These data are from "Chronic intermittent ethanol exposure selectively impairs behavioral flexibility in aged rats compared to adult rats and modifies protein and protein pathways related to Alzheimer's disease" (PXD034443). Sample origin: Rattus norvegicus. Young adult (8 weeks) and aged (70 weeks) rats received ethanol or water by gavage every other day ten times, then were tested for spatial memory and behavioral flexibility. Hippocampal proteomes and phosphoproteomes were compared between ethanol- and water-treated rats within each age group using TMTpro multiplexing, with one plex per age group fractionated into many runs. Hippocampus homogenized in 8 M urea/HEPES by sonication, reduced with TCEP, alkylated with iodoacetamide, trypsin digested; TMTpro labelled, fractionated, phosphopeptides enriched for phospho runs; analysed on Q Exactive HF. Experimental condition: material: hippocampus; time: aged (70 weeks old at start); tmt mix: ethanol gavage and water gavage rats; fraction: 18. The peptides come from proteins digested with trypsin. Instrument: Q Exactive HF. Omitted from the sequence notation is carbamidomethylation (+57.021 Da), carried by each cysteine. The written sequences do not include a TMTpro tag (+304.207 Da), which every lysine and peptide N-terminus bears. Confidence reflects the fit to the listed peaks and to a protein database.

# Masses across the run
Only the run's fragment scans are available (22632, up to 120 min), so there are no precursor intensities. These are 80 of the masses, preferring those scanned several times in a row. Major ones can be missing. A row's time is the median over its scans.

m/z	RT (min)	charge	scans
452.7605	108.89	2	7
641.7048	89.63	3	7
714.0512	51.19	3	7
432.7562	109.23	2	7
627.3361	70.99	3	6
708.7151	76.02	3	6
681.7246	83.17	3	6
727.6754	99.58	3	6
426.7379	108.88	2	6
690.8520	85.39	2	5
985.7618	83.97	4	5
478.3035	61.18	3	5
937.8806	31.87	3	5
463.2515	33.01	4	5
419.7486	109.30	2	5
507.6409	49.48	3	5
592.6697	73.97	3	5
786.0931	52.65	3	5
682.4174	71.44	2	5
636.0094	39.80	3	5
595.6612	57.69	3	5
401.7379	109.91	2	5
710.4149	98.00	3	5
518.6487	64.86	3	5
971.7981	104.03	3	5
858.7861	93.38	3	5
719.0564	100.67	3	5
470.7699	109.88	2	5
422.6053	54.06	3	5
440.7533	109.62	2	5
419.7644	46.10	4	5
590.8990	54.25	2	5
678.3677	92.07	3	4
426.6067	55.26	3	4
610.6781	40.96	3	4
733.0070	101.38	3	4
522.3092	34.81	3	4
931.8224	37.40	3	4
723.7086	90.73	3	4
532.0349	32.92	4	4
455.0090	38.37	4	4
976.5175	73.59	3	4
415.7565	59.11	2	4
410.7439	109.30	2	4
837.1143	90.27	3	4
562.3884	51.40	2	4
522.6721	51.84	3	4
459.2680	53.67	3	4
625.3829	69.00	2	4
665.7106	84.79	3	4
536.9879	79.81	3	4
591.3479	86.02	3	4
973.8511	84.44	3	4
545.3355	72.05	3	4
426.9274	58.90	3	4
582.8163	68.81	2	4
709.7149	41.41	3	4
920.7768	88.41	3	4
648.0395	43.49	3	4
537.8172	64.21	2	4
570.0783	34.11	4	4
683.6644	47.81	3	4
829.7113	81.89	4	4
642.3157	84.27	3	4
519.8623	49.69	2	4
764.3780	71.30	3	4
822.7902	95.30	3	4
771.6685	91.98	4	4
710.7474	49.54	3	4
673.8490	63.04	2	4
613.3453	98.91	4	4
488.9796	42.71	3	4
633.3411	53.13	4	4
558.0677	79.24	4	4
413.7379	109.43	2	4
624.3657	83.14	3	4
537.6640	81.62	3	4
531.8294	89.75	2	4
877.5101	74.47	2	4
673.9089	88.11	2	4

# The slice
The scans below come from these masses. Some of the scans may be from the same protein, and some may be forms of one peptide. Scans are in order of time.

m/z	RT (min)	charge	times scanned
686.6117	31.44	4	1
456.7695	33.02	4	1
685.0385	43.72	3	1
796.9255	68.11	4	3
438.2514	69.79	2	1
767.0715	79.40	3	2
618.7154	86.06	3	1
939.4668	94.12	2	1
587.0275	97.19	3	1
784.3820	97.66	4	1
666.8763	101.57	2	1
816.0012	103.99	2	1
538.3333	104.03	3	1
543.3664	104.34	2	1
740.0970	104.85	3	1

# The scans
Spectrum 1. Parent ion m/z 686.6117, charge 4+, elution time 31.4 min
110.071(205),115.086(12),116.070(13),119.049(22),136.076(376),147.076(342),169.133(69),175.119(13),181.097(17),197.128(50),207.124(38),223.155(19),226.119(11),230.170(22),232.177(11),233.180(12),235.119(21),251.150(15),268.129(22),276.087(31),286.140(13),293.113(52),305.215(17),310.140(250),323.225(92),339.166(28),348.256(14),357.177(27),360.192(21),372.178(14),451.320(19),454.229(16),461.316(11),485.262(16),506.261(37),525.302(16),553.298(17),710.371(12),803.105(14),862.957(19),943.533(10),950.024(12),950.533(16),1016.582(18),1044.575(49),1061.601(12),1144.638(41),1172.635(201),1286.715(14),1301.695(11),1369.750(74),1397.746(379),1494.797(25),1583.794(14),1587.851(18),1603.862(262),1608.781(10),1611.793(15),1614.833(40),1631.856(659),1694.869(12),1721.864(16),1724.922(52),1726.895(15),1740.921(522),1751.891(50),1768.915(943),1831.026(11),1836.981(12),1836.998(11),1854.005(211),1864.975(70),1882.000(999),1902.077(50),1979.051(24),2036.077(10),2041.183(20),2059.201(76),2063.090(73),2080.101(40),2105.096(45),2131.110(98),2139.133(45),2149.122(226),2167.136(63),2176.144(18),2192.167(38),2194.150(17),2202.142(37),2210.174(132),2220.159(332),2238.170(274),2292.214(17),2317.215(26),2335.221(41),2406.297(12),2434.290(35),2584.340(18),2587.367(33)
Match: RPTEQQQPQPHHIPTSAPVYQ
Estimated probability: 99%
Ion assignments: imm(H) = 110.071, imm(Y) = 136.076, y1 = 147.076, internal PV-CO = 169.133, internal PV = 197.128, internal PH-CO = 207.124, internal HI-CO = 223.155, internal QP = 226.119, internal PH = 235.119, internal HI = 251.150, internal PTS-H2O = 268.129, internal PTS = 286.140, y2-NH3 = 293.113, cleaved tag = 305.215, y2 = 310.140, internal PTSA = 357.177, internal PVY = 360.192, internal PHH = 372.178, internal PTSAP = 454.229, b1 = 461.316, internal PHHI = 485.262, y4 = 506.261, internal PTSAPV = 553.298, internal PQPHHI = 710.371, a6 = 1016.582, b6 = 1044.575, a7 = 1144.638, b7 = 1172.635, a9 = 1369.750, b9 = 1397.746, b10 = 1494.797, a11 = 1603.862, b11-NH3 = 1614.833, b11 = 1631.856, a12 = 1740.921, b12-NH3 = 1751.891, b12 = 1768.915, a13 = 1854.005, b13-NH3 = 1864.975, b13 = 1882.000, b14 = 1979.051, b15-NH3 = 2063.090, b15 = 2080.101, a16 = 2139.133, b16-H2O = 2149.122, b16 = 2167.136, a17 = 2210.174, b17-H2O = 2220.159, b17 = 2238.170, b18-H2O = 2317.215, b18 = 2335.221, a19 = 2406.297, b19 = 2434.290

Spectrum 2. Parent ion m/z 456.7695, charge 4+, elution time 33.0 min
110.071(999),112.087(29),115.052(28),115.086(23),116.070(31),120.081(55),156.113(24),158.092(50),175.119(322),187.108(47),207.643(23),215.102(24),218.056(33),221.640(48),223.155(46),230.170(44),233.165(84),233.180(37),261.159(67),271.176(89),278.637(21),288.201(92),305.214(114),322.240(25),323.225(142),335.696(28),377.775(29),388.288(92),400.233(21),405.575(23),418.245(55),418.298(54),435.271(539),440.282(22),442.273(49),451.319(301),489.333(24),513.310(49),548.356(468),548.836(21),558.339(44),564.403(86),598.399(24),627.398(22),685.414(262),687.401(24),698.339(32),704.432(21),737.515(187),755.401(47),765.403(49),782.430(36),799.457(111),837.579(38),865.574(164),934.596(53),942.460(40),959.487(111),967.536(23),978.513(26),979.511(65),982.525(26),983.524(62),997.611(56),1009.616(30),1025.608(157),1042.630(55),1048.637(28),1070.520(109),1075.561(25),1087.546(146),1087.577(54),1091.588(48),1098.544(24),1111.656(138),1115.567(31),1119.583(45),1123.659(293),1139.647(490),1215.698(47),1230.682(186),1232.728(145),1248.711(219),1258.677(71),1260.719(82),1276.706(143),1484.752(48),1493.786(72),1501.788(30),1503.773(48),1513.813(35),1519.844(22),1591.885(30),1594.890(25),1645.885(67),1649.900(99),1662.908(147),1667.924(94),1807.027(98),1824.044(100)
Match: KQCNHIFLR
Estimated probability: 99%
Ion assignments: imm(H) = 110.071, imm(R-NH3) = 112.087, imm(F) = 120.081, y1-NH3 = 158.092, y1 = 175.119, internal IF-CO = 233.165, internal IF = 261.159, y2-NH3 = 271.176, y2 = 288.201, cleaved tag = 305.214, y6^2+ = 400.233, y3-NH3 = 418.245, y3 = 435.271, b3^2+ = 513.310, y4 = 548.356, y5 = 685.414, b1 = 737.515, y6-NH3 = 782.430, y6 = 799.457, a2 = 837.579, b2 = 865.574, y7-NH3 = 942.460, y7 = 959.487, a3 = 997.611, b3 = 1025.608, y8-NH3 = 1070.520, y8 = 1087.546, a4 = 1111.656, b4 = 1139.647, a5 = 1248.711, b5 = 1276.706, b7-NH3 = 1519.844, precursor = 1824.044

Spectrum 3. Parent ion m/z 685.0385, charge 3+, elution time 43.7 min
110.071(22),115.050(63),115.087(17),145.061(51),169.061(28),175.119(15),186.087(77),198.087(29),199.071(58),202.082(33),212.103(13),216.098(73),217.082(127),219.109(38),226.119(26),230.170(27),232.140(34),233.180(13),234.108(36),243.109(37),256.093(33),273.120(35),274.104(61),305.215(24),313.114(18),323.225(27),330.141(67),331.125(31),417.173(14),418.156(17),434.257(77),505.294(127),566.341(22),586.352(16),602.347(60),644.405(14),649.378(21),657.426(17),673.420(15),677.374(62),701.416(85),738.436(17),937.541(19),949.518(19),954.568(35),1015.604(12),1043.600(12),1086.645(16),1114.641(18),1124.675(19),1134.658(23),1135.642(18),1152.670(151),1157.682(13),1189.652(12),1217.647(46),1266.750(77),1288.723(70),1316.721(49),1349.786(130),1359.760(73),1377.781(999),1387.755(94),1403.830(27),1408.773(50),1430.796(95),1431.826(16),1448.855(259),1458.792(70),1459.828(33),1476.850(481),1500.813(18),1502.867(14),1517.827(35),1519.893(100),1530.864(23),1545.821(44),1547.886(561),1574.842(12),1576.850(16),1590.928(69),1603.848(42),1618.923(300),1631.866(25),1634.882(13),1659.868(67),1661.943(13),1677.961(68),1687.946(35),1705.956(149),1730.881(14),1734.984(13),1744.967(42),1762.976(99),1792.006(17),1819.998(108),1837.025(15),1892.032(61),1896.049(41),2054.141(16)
Match: EAPVPRPTPQVAASGGQS
Estimated probability: 99%
Ion assignments: internal GG = 115.050, internal SG = 145.061, internal GQ = 186.087, internal SGG = 202.082, y2-H2O = 216.098, y2-NH3 = 217.082, internal PQ = 226.119, y2 = 234.108, internal GGQ = 243.109, y3-H2O = 273.120, y3-NH3 = 274.104, cleaved tag = 305.215, y4-H2O = 330.141, y4-NH3 = 331.125, y5-H2O = 417.173, y5-NH3 = 418.156, b1 = 434.257, b2 = 505.294, b3 = 602.347, a4 = 673.420, internal PRPTPQ = 677.374, b4 = 701.416, b6-NH3 = 937.541, b6 = 954.568, a8 = 1124.675, b8-H2O = 1134.658, b8-NH3 = 1135.642, b8 = 1152.670, a10 = 1349.786, b10-H2O = 1359.760, b10 = 1377.781, a11 = 1448.855, b11-NH3 = 1459.828, b11 = 1476.850, a12 = 1519.893, b12-NH3 = 1530.864, b12 = 1547.886, a13 = 1590.928, b13 = 1618.923, a14 = 1677.961, b14-H2O = 1687.946, b14 = 1705.956, a15 = 1734.984, b15-H2O = 1744.967, b15 = 1762.976, a16 = 1792.006, b16 = 1819.998

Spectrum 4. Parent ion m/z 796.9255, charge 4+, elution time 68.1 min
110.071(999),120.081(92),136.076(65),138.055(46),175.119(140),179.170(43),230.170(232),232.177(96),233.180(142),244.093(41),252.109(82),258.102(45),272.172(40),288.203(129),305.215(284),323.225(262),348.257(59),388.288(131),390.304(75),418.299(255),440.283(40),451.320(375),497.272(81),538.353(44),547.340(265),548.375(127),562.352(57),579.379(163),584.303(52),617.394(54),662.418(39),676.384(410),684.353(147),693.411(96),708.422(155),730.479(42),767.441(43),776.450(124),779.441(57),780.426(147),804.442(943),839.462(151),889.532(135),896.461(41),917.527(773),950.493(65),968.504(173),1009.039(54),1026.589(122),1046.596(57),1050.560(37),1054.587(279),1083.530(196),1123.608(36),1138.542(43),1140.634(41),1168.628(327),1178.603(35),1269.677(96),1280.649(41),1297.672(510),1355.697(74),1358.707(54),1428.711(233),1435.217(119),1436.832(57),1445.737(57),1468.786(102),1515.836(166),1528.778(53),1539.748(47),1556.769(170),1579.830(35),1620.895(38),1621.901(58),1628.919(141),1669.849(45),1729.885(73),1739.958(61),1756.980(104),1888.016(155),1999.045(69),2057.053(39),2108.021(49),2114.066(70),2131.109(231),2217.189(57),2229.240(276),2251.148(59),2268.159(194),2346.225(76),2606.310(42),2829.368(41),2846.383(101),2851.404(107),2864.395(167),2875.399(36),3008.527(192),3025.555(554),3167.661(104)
Match: LEEQLHNEMQLKDEMEQK
Estimated probability: 99%
Ion assignments: imm(H) = 110.071, internal NE = 244.093, internal HN = 252.109, cleaved tag = 305.215, a1 = 390.304, b1 = 418.299, y1 = 451.320, b2 = 547.340, y2-NH3 = 562.352, y2 = 579.379, b3 = 676.384, y3 = 708.422, a4 = 776.450, b4 = 804.442, y4 = 839.462, a5 = 889.532, b5 = 917.527, y5-H2O = 950.493, y5 = 968.504, y11^2+ = 1009.039, a6 = 1026.589, b6 = 1054.587, y6 = 1083.530, a7 = 1140.634, b7 = 1168.628, a8 = 1269.677, b8-NH3 = 1280.649, b8 = 1297.672, b9 = 1428.711, y7 = 1515.836, a10 = 1528.778, b10-NH3 = 1539.748, b10 = 1556.769, y8 = 1628.919, b11 = 1669.849, y9-NH3 = 1739.958, y9 = 1756.980, y10 = 1888.016, y11-H2O = 1999.045, y12-NH3 = 2114.066, y12 = 2131.109, b13 = 2217.189, y13-NH3 = 2251.148, y13 = 2268.159, b14 = 2346.225, b16 = 2606.310

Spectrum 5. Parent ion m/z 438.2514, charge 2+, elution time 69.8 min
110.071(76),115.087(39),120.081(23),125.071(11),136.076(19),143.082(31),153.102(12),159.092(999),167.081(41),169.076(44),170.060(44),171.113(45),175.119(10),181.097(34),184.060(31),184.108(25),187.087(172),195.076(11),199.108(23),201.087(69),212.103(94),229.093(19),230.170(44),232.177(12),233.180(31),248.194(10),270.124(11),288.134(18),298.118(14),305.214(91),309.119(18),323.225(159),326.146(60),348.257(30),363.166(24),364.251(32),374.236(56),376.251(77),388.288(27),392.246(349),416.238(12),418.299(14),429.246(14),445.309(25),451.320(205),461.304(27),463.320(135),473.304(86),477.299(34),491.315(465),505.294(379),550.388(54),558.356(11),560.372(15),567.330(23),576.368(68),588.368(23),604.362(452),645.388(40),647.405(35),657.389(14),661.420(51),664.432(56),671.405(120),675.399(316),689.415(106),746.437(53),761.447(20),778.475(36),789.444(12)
Match: unassigned

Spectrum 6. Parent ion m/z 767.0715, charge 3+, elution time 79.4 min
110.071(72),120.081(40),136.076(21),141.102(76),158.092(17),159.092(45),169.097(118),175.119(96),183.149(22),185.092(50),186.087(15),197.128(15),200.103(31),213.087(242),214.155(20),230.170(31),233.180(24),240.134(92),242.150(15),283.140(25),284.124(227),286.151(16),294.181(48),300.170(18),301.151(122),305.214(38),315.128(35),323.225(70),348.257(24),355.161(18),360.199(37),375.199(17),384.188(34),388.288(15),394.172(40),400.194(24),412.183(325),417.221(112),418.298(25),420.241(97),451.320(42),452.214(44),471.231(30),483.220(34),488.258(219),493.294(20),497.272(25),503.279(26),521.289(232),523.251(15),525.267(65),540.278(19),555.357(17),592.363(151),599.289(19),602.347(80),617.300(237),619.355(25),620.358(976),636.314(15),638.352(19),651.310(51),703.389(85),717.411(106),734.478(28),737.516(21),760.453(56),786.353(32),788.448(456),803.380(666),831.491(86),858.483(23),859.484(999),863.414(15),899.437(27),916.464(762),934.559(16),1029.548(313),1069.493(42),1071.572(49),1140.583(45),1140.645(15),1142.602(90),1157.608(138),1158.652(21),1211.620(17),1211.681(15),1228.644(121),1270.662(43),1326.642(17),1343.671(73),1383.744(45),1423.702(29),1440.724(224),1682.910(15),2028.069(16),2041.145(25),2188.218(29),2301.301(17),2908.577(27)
Match: DTVPAAPDAQILWEAGGQR
Estimated probability: 99%
Ion assignments: internal PA-CO = 141.102, y1-NH3 = 158.092, imm(W) = 159.092, internal PA = 169.097, y1 = 175.119, internal PD-CO = 185.092, internal GQ = 186.087, internal VP = 197.128, internal AQ = 200.103, internal PD = 213.087, internal QI-CO = 214.155, internal PAA = 240.134, internal QI = 242.150, internal APD = 284.124, y2-NH3 = 286.151, internal LW = 300.170, cleaved tag = 305.214, internal DAQ = 315.128, internal AAPD = 355.161, y3 = 360.199, y4-NH3 = 400.194, internal PDAQ = 412.183, y4 = 417.221, b1 = 420.241, internal PAAPD = 452.214, y5-NH3 = 471.231, y5 = 488.258, a2 = 493.294, b2-H2O = 503.279, b2 = 521.289, internal PAAPDA = 523.251, internal PDAQI = 525.267, a3 = 592.363, y6-H2O = 599.289, b3-H2O = 602.347, y6 = 617.300, b3 = 620.358, internal PDAQIL = 638.352, b4 = 717.411, a5 = 760.453, y7-NH3 = 786.353, b5 = 788.448, y7 = 803.380, a6 = 831.491, b6 = 859.484, y8-NH3 = 899.437, y8 = 916.464, y9 = 1029.548, b8 = 1071.572, y10-NH3 = 1140.583, b9 = 1142.602, y10 = 1157.608, y11-NH3 = 1211.620, y11 = 1228.644, b10 = 1270.662, y12-NH3 = 1326.642, y12 = 1343.671, b11 = 1383.744, y13-NH3 = 1423.702, y13 = 1440.724, b13 = 1682.910

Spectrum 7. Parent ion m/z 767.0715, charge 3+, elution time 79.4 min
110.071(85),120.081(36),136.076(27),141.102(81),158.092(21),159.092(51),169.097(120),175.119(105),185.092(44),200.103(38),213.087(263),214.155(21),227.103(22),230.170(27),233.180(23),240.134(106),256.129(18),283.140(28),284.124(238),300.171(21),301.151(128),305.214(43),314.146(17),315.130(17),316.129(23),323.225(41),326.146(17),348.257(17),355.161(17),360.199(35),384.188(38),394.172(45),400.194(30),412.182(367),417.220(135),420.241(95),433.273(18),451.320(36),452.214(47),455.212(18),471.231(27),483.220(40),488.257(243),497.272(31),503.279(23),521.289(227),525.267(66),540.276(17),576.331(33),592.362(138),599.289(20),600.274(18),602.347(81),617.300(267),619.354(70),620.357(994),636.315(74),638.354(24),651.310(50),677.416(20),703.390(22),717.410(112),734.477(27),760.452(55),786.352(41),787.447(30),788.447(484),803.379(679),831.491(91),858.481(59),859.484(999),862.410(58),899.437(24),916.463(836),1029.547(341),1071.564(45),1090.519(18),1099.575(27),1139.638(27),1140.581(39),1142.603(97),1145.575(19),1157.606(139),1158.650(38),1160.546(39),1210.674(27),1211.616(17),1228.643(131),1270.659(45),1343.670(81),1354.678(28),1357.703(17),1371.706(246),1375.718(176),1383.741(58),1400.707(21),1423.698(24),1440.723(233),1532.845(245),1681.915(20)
The same precursor as scan 6 and at about the same time. The peaks in common include scan 6's y6, y7, y8, y9, y10, y11, y12 and y13.
Match: DTVPAAPDAQILWEAGGQR
Estimated probability: 99%
Ion assignments: internal PA-CO = 141.102, y1-NH3 = 158.092, imm(W) = 159.092, internal PA = 169.097, y1 = 175.119, internal PD-CO = 185.092, internal AQ = 200.103, internal PD = 213.087, internal PAA = 240.134, internal APD = 284.124, internal LW = 300.171, cleaved tag = 305.214, internal AGGQ = 314.146, internal DAQ = 315.130, internal WE = 316.129, internal AAPD = 355.161, y3 = 360.199, y4-NH3 = 400.194, internal PDAQ = 412.182, y4 = 417.220, b1 = 420.241, internal PAAPD = 452.214, y5-NH3 = 471.231, y5 = 488.257, b2-H2O = 503.279, b2 = 521.289, internal PDAQI = 525.267, a3 = 592.362, y6-H2O = 599.289, y6-NH3 = 600.274, b3-H2O = 602.347, y6 = 617.300, b3 = 620.357, internal PDAQIL = 638.354, b4 = 717.410, a5 = 760.452, y7-NH3 = 786.352, b5 = 788.447, y7 = 803.379, a6 = 831.491, b6 = 859.484, y8-NH3 = 899.437, y8 = 916.463, y9 = 1029.547, b8 = 1071.564, y10-NH3 = 1140.581, b9 = 1142.603, y10 = 1157.606, y11-NH3 = 1211.616, y11 = 1228.643, b10 = 1270.659, y12 = 1343.670, b11 = 1383.741, y13-NH3 = 1423.698, y13 = 1440.723

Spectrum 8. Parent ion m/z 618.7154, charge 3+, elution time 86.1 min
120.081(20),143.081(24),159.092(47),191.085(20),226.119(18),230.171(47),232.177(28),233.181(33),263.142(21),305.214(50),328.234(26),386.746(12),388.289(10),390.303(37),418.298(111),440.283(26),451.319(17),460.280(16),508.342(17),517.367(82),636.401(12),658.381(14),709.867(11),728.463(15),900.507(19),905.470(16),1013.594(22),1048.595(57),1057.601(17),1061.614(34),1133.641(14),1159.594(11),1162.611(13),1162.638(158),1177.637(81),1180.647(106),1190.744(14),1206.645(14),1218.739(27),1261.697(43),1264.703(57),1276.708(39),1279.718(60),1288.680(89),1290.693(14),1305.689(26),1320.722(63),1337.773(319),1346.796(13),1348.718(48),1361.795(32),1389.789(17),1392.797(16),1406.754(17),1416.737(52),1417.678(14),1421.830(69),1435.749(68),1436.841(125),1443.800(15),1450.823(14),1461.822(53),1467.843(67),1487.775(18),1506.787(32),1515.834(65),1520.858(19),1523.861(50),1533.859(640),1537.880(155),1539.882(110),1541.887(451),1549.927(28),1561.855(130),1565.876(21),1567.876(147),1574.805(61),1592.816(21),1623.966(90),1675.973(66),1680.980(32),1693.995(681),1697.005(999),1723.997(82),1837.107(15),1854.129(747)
Match: IVPNILLEQGK and a sodium ion in place of a proton (+21.982 Da), position not fixed by the fragments
Estimated probability: 40%
Ion assignments: cleaved tag = 305.214, a1 = 390.303, b1 = 418.298, y1 = 451.319, y2 = 508.342, b2 = 517.367, y3 = 636.401, b4 = 728.463, y5 = 900.507, y6 = 1013.594, a8 = 1190.744, b8 = 1218.739, y9 = 1337.773, b9 = 1346.796, y10 = 1436.841, precursor = 1854.129

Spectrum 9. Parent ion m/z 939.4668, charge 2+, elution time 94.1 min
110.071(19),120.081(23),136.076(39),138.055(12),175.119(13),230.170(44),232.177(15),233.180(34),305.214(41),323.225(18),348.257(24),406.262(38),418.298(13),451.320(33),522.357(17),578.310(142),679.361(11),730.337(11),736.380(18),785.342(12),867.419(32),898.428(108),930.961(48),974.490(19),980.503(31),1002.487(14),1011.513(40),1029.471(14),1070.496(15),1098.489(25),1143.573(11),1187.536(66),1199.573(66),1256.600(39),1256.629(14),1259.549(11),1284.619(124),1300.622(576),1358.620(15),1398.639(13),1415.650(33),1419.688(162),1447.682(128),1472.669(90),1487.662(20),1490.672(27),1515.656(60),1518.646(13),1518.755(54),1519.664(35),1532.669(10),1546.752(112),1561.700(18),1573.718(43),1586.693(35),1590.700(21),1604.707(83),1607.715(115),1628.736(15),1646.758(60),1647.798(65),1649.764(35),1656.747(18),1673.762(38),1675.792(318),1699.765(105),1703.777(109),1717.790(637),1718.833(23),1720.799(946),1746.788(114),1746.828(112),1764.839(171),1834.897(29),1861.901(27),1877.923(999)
Match: unassigned

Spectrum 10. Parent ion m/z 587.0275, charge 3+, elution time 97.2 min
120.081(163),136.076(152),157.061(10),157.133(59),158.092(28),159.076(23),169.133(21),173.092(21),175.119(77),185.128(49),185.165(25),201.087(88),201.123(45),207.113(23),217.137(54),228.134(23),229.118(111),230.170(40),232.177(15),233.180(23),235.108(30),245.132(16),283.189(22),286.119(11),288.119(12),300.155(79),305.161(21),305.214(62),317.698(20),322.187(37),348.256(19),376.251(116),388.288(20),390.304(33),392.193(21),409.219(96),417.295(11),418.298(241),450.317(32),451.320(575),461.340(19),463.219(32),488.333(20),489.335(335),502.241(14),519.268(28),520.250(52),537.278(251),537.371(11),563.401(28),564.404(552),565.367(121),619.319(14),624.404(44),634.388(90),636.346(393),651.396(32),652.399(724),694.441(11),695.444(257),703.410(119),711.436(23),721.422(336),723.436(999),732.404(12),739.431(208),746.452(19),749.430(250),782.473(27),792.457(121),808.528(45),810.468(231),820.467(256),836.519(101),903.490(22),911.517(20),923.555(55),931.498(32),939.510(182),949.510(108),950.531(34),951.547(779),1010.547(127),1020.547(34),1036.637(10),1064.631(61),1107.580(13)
Match: AIYAIDLMLK
Estimated probability: 99%
Ion assignments: imm(Y) = 136.076, internal AI-CO = 157.133, internal AI = 185.128, internal ID-CO = 201.123, internal YA-CO = 207.113, internal LM-CO = 217.137, internal ID = 229.118, internal YA = 235.108, internal LM = 245.132, internal AID = 300.155, cleaved tag = 305.214, a1 = 348.256, b1 = 376.251, y1 = 451.320, a2 = 461.340, internal YAID = 463.219, b2 = 489.335, y2 = 564.404, a3 = 624.404, b3-H2O = 634.388, b3 = 652.399, y3 = 695.444, b4 = 723.436, y4 = 808.528, b5 = 836.519, y5 = 923.555, b6 = 951.547, y6 = 1036.637, b7 = 1064.631

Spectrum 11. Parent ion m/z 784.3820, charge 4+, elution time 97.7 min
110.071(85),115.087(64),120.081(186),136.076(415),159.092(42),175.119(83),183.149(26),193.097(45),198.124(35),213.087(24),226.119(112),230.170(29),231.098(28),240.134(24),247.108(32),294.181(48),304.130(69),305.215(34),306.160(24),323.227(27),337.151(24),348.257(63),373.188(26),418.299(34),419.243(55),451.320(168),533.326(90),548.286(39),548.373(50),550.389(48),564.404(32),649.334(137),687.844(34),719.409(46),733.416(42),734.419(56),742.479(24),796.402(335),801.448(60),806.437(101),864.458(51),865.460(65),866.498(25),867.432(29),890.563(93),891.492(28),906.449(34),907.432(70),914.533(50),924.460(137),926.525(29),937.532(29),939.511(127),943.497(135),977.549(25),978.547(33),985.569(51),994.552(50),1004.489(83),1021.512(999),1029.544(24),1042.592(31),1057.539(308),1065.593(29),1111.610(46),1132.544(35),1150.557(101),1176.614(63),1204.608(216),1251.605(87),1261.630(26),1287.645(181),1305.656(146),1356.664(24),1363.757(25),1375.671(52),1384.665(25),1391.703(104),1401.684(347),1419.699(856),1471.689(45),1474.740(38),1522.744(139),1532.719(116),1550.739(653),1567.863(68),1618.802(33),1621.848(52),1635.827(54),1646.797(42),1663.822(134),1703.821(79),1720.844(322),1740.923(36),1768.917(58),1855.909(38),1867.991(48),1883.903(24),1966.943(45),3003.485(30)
Match: LDWSHNFTNMLGYTEPQFTELMR
Estimated probability: 99%
Ion assignments: imm(H) = 110.071, imm(F) = 120.081, imm(Y) = 136.076, imm(W) = 159.092, y1 = 175.119, internal PQ-CO = 198.124, internal TE-H2O = 213.087, internal PQ = 226.119, internal TE = 231.098, cleaved tag = 305.215, y2 = 306.160, internal PQF = 373.188, b1 = 418.299, y3 = 419.243, b2 = 533.326, y4 = 548.286, y5 = 649.334, b3 = 719.409, y6 = 796.402, b4 = 806.437, y7-H2O = 906.449, y7-NH3 = 907.432, y7 = 924.460, b5 = 943.497, y8-NH3 = 1004.489, y8 = 1021.512, a6 = 1029.544, b6 = 1057.539, y9-H2O = 1132.544, y9 = 1150.557, a7 = 1176.614, b7 = 1204.608, y10 = 1251.605, b8-H2O = 1287.645, b8 = 1305.656, a9 = 1391.703, b9-H2O = 1401.684, b9 = 1419.699, y12 = 1471.689, a10 = 1522.744, b10-H2O = 1532.719, b10 = 1550.739, a11 = 1635.827, b11-NH3 = 1646.797, b11 = 1663.822, b12-NH3 = 1703.821, b12 = 1720.844, a13 = 1855.909, b13 = 1883.903, b14-H2O = 1966.943

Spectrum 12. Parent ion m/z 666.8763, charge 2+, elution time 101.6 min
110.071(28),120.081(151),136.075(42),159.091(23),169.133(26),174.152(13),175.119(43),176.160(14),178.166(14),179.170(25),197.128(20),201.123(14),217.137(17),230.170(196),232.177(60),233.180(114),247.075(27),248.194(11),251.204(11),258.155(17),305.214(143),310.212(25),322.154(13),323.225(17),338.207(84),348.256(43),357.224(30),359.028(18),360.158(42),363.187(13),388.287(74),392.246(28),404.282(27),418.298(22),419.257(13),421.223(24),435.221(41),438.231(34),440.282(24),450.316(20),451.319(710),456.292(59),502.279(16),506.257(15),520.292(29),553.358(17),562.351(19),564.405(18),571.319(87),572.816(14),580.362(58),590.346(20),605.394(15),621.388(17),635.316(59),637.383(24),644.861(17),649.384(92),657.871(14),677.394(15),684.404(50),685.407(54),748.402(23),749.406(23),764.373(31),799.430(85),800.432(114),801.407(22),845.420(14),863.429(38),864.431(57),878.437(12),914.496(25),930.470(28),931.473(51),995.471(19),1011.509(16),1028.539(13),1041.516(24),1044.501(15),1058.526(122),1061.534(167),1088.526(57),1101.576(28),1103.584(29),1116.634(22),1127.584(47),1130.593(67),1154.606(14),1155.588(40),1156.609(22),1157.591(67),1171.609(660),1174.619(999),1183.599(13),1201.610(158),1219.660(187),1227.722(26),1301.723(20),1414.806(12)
Match: not identified

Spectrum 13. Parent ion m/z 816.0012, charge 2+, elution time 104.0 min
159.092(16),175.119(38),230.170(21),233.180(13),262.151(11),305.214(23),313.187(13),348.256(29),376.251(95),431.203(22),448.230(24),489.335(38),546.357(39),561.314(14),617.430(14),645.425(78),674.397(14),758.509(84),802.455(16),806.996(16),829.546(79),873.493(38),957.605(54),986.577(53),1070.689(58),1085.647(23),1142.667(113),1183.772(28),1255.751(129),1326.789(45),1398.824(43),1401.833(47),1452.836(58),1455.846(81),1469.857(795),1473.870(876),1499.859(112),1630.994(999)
Match: ALGVLAQLIWSR
Estimated probability: 99%
Ion assignments: imm(W) = 159.092, y1 = 175.119, y2 = 262.151, cleaved tag = 305.214, internal LAQ = 313.187, a1 = 348.256, b1 = 376.251, y3-NH3 = 431.203, y3 = 448.230, b2 = 489.335, b3 = 546.357, y4 = 561.314, a4 = 617.430, b4 = 645.425, y5 = 674.397, b5 = 758.509, y6 = 802.455, precursor-H2O^2+ = 806.996, b6 = 829.546, y7 = 873.493, b7 = 957.605, y8 = 986.577, b8 = 1070.689, y9 = 1085.647, y10 = 1142.667, b9 = 1183.772, y11 = 1255.751, precursor = 1630.994

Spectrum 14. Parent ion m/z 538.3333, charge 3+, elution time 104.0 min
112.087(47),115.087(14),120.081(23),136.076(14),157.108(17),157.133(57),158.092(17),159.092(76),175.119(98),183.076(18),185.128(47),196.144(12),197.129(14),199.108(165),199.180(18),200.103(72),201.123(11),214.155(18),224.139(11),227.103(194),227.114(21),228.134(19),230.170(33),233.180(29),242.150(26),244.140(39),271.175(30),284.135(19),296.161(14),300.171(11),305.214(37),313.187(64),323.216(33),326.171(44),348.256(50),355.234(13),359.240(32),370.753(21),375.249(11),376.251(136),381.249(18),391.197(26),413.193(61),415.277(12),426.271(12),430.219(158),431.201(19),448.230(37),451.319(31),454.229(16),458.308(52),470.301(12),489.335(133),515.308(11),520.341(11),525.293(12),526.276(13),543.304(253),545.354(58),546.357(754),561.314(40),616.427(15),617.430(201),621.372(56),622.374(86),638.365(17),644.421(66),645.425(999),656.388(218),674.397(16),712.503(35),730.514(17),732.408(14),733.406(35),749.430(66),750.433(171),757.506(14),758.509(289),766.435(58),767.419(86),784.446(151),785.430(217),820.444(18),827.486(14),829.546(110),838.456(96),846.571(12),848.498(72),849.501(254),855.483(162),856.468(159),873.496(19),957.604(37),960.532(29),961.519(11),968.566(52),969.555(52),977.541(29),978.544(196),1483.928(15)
Match: no confident match

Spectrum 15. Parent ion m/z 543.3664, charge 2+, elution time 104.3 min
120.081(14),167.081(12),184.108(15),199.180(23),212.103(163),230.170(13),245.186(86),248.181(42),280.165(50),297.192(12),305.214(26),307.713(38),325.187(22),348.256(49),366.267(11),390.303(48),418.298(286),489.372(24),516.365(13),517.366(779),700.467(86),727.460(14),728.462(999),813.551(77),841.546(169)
Match: IVPNILL
Estimated probability: 90%
Ion assignments: internal PN-CO = 184.108, internal PN = 212.103, y2 = 245.186, cleaved tag = 305.214, internal PNI = 325.187, a1 = 390.303, b1 = 418.298, a2 = 489.372, b2 = 517.366, a4 = 700.467, b4 = 728.462, a5 = 813.551, b5 = 841.546

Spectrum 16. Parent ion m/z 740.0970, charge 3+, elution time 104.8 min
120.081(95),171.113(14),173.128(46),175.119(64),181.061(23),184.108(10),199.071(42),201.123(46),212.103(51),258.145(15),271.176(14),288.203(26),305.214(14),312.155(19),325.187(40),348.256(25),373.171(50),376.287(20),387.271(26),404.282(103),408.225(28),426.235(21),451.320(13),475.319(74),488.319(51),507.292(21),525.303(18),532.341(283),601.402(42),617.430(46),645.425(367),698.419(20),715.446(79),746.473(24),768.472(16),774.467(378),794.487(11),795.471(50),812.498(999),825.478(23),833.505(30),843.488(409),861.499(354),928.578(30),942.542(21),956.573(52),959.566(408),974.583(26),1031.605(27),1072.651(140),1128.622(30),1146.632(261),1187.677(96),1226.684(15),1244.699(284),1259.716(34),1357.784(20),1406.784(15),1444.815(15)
Match: VAGLESLGDLFPNLTVIR
Estimated probability: 99%
Ion assignments: imm(F) = 120.081, internal GL = 171.113, internal SL-CO = 173.128, y1 = 175.119, internal PN-CO = 184.108, internal SL = 201.123, internal PN = 212.103, internal SLG = 258.145, y2-NH3 = 271.176, y2 = 288.203, cleaved tag = 305.214, internal PNL = 325.187, internal SLGD = 373.171, a1 = 376.287, y3 = 387.271, b1 = 404.282, internal PNLT = 426.235, b2 = 475.319, y4 = 488.319, internal PNLTV = 525.303, b3 = 532.341, y5 = 601.402, a4 = 617.430, b4 = 645.425, y6-NH3 = 698.419, y6 = 715.446, a5 = 746.473, b5 = 774.467, y7-H2O = 794.487, y7-NH3 = 795.471, y7 = 812.498, a6 = 833.505, b6-H2O = 843.488, b6 = 861.499, y8-NH3 = 942.542, b7-H2O = 956.573, y8 = 959.566, b7 = 974.583, b8 = 1031.605, y9 = 1072.651, b9-H2O = 1128.622, b9 = 1146.632, y10 = 1187.677, y11-H2O = 1226.684, y11 = 1244.699, b10 = 1259.716, y12 = 1357.784, b11 = 1406.784, y13 = 1444.815

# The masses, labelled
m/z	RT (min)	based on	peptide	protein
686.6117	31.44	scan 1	RPTEQQQPQPHHIPTSAPVYQ	Lasp1
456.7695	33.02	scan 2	KQCNHIFLR	Ppp2r5b
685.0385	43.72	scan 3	EAPVPRPTPQVAASGGQS	Ppp2r5b
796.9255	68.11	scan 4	LEEQLHNEMQLKDEMEQK	Rock1
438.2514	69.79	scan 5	unknown	-
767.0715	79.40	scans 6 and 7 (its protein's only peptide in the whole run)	DTVPAAPDAQILWEAGGQR	Tmem229a (rests on one peptide)
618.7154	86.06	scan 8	IVPNILLEQGK and a sodium ion in place of a proton (+21.982 Da), position not fixed by the fragments (only a guess)	Cs, if the peptide is right
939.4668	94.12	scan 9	unknown	-
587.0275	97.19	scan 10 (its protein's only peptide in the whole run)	AIYAIDLMLK	Ttll12 (rests on one peptide)
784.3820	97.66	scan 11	LDWSHNFTNMLGYTEPQFTELMR	a variant or close relative of Cs
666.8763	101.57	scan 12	unknown	-
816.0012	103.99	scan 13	ALGVLAQLIWSR	Cs
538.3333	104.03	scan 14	unknown	-
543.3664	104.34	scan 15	IVPNILL	Cs
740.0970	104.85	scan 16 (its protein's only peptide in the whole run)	VAGLESLGDLFPNLTVIR	Igf1r (rests on one peptide)

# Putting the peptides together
- Scans 2 and 3: 2 peptides of Serine/threonine-protein phosphatase 2A 56 kDa regulatory subunit beta isoform (Ppp2r5b, Q80W83). These scans cover residues 233-241 and 480-497 of its 497 residues.
- Scans 11, 13 and 15: 3 peptides of Citrate synthase, mitochondrial (Cs, Q8VHF5) or of its close relatives. Scan 8 may belong here too.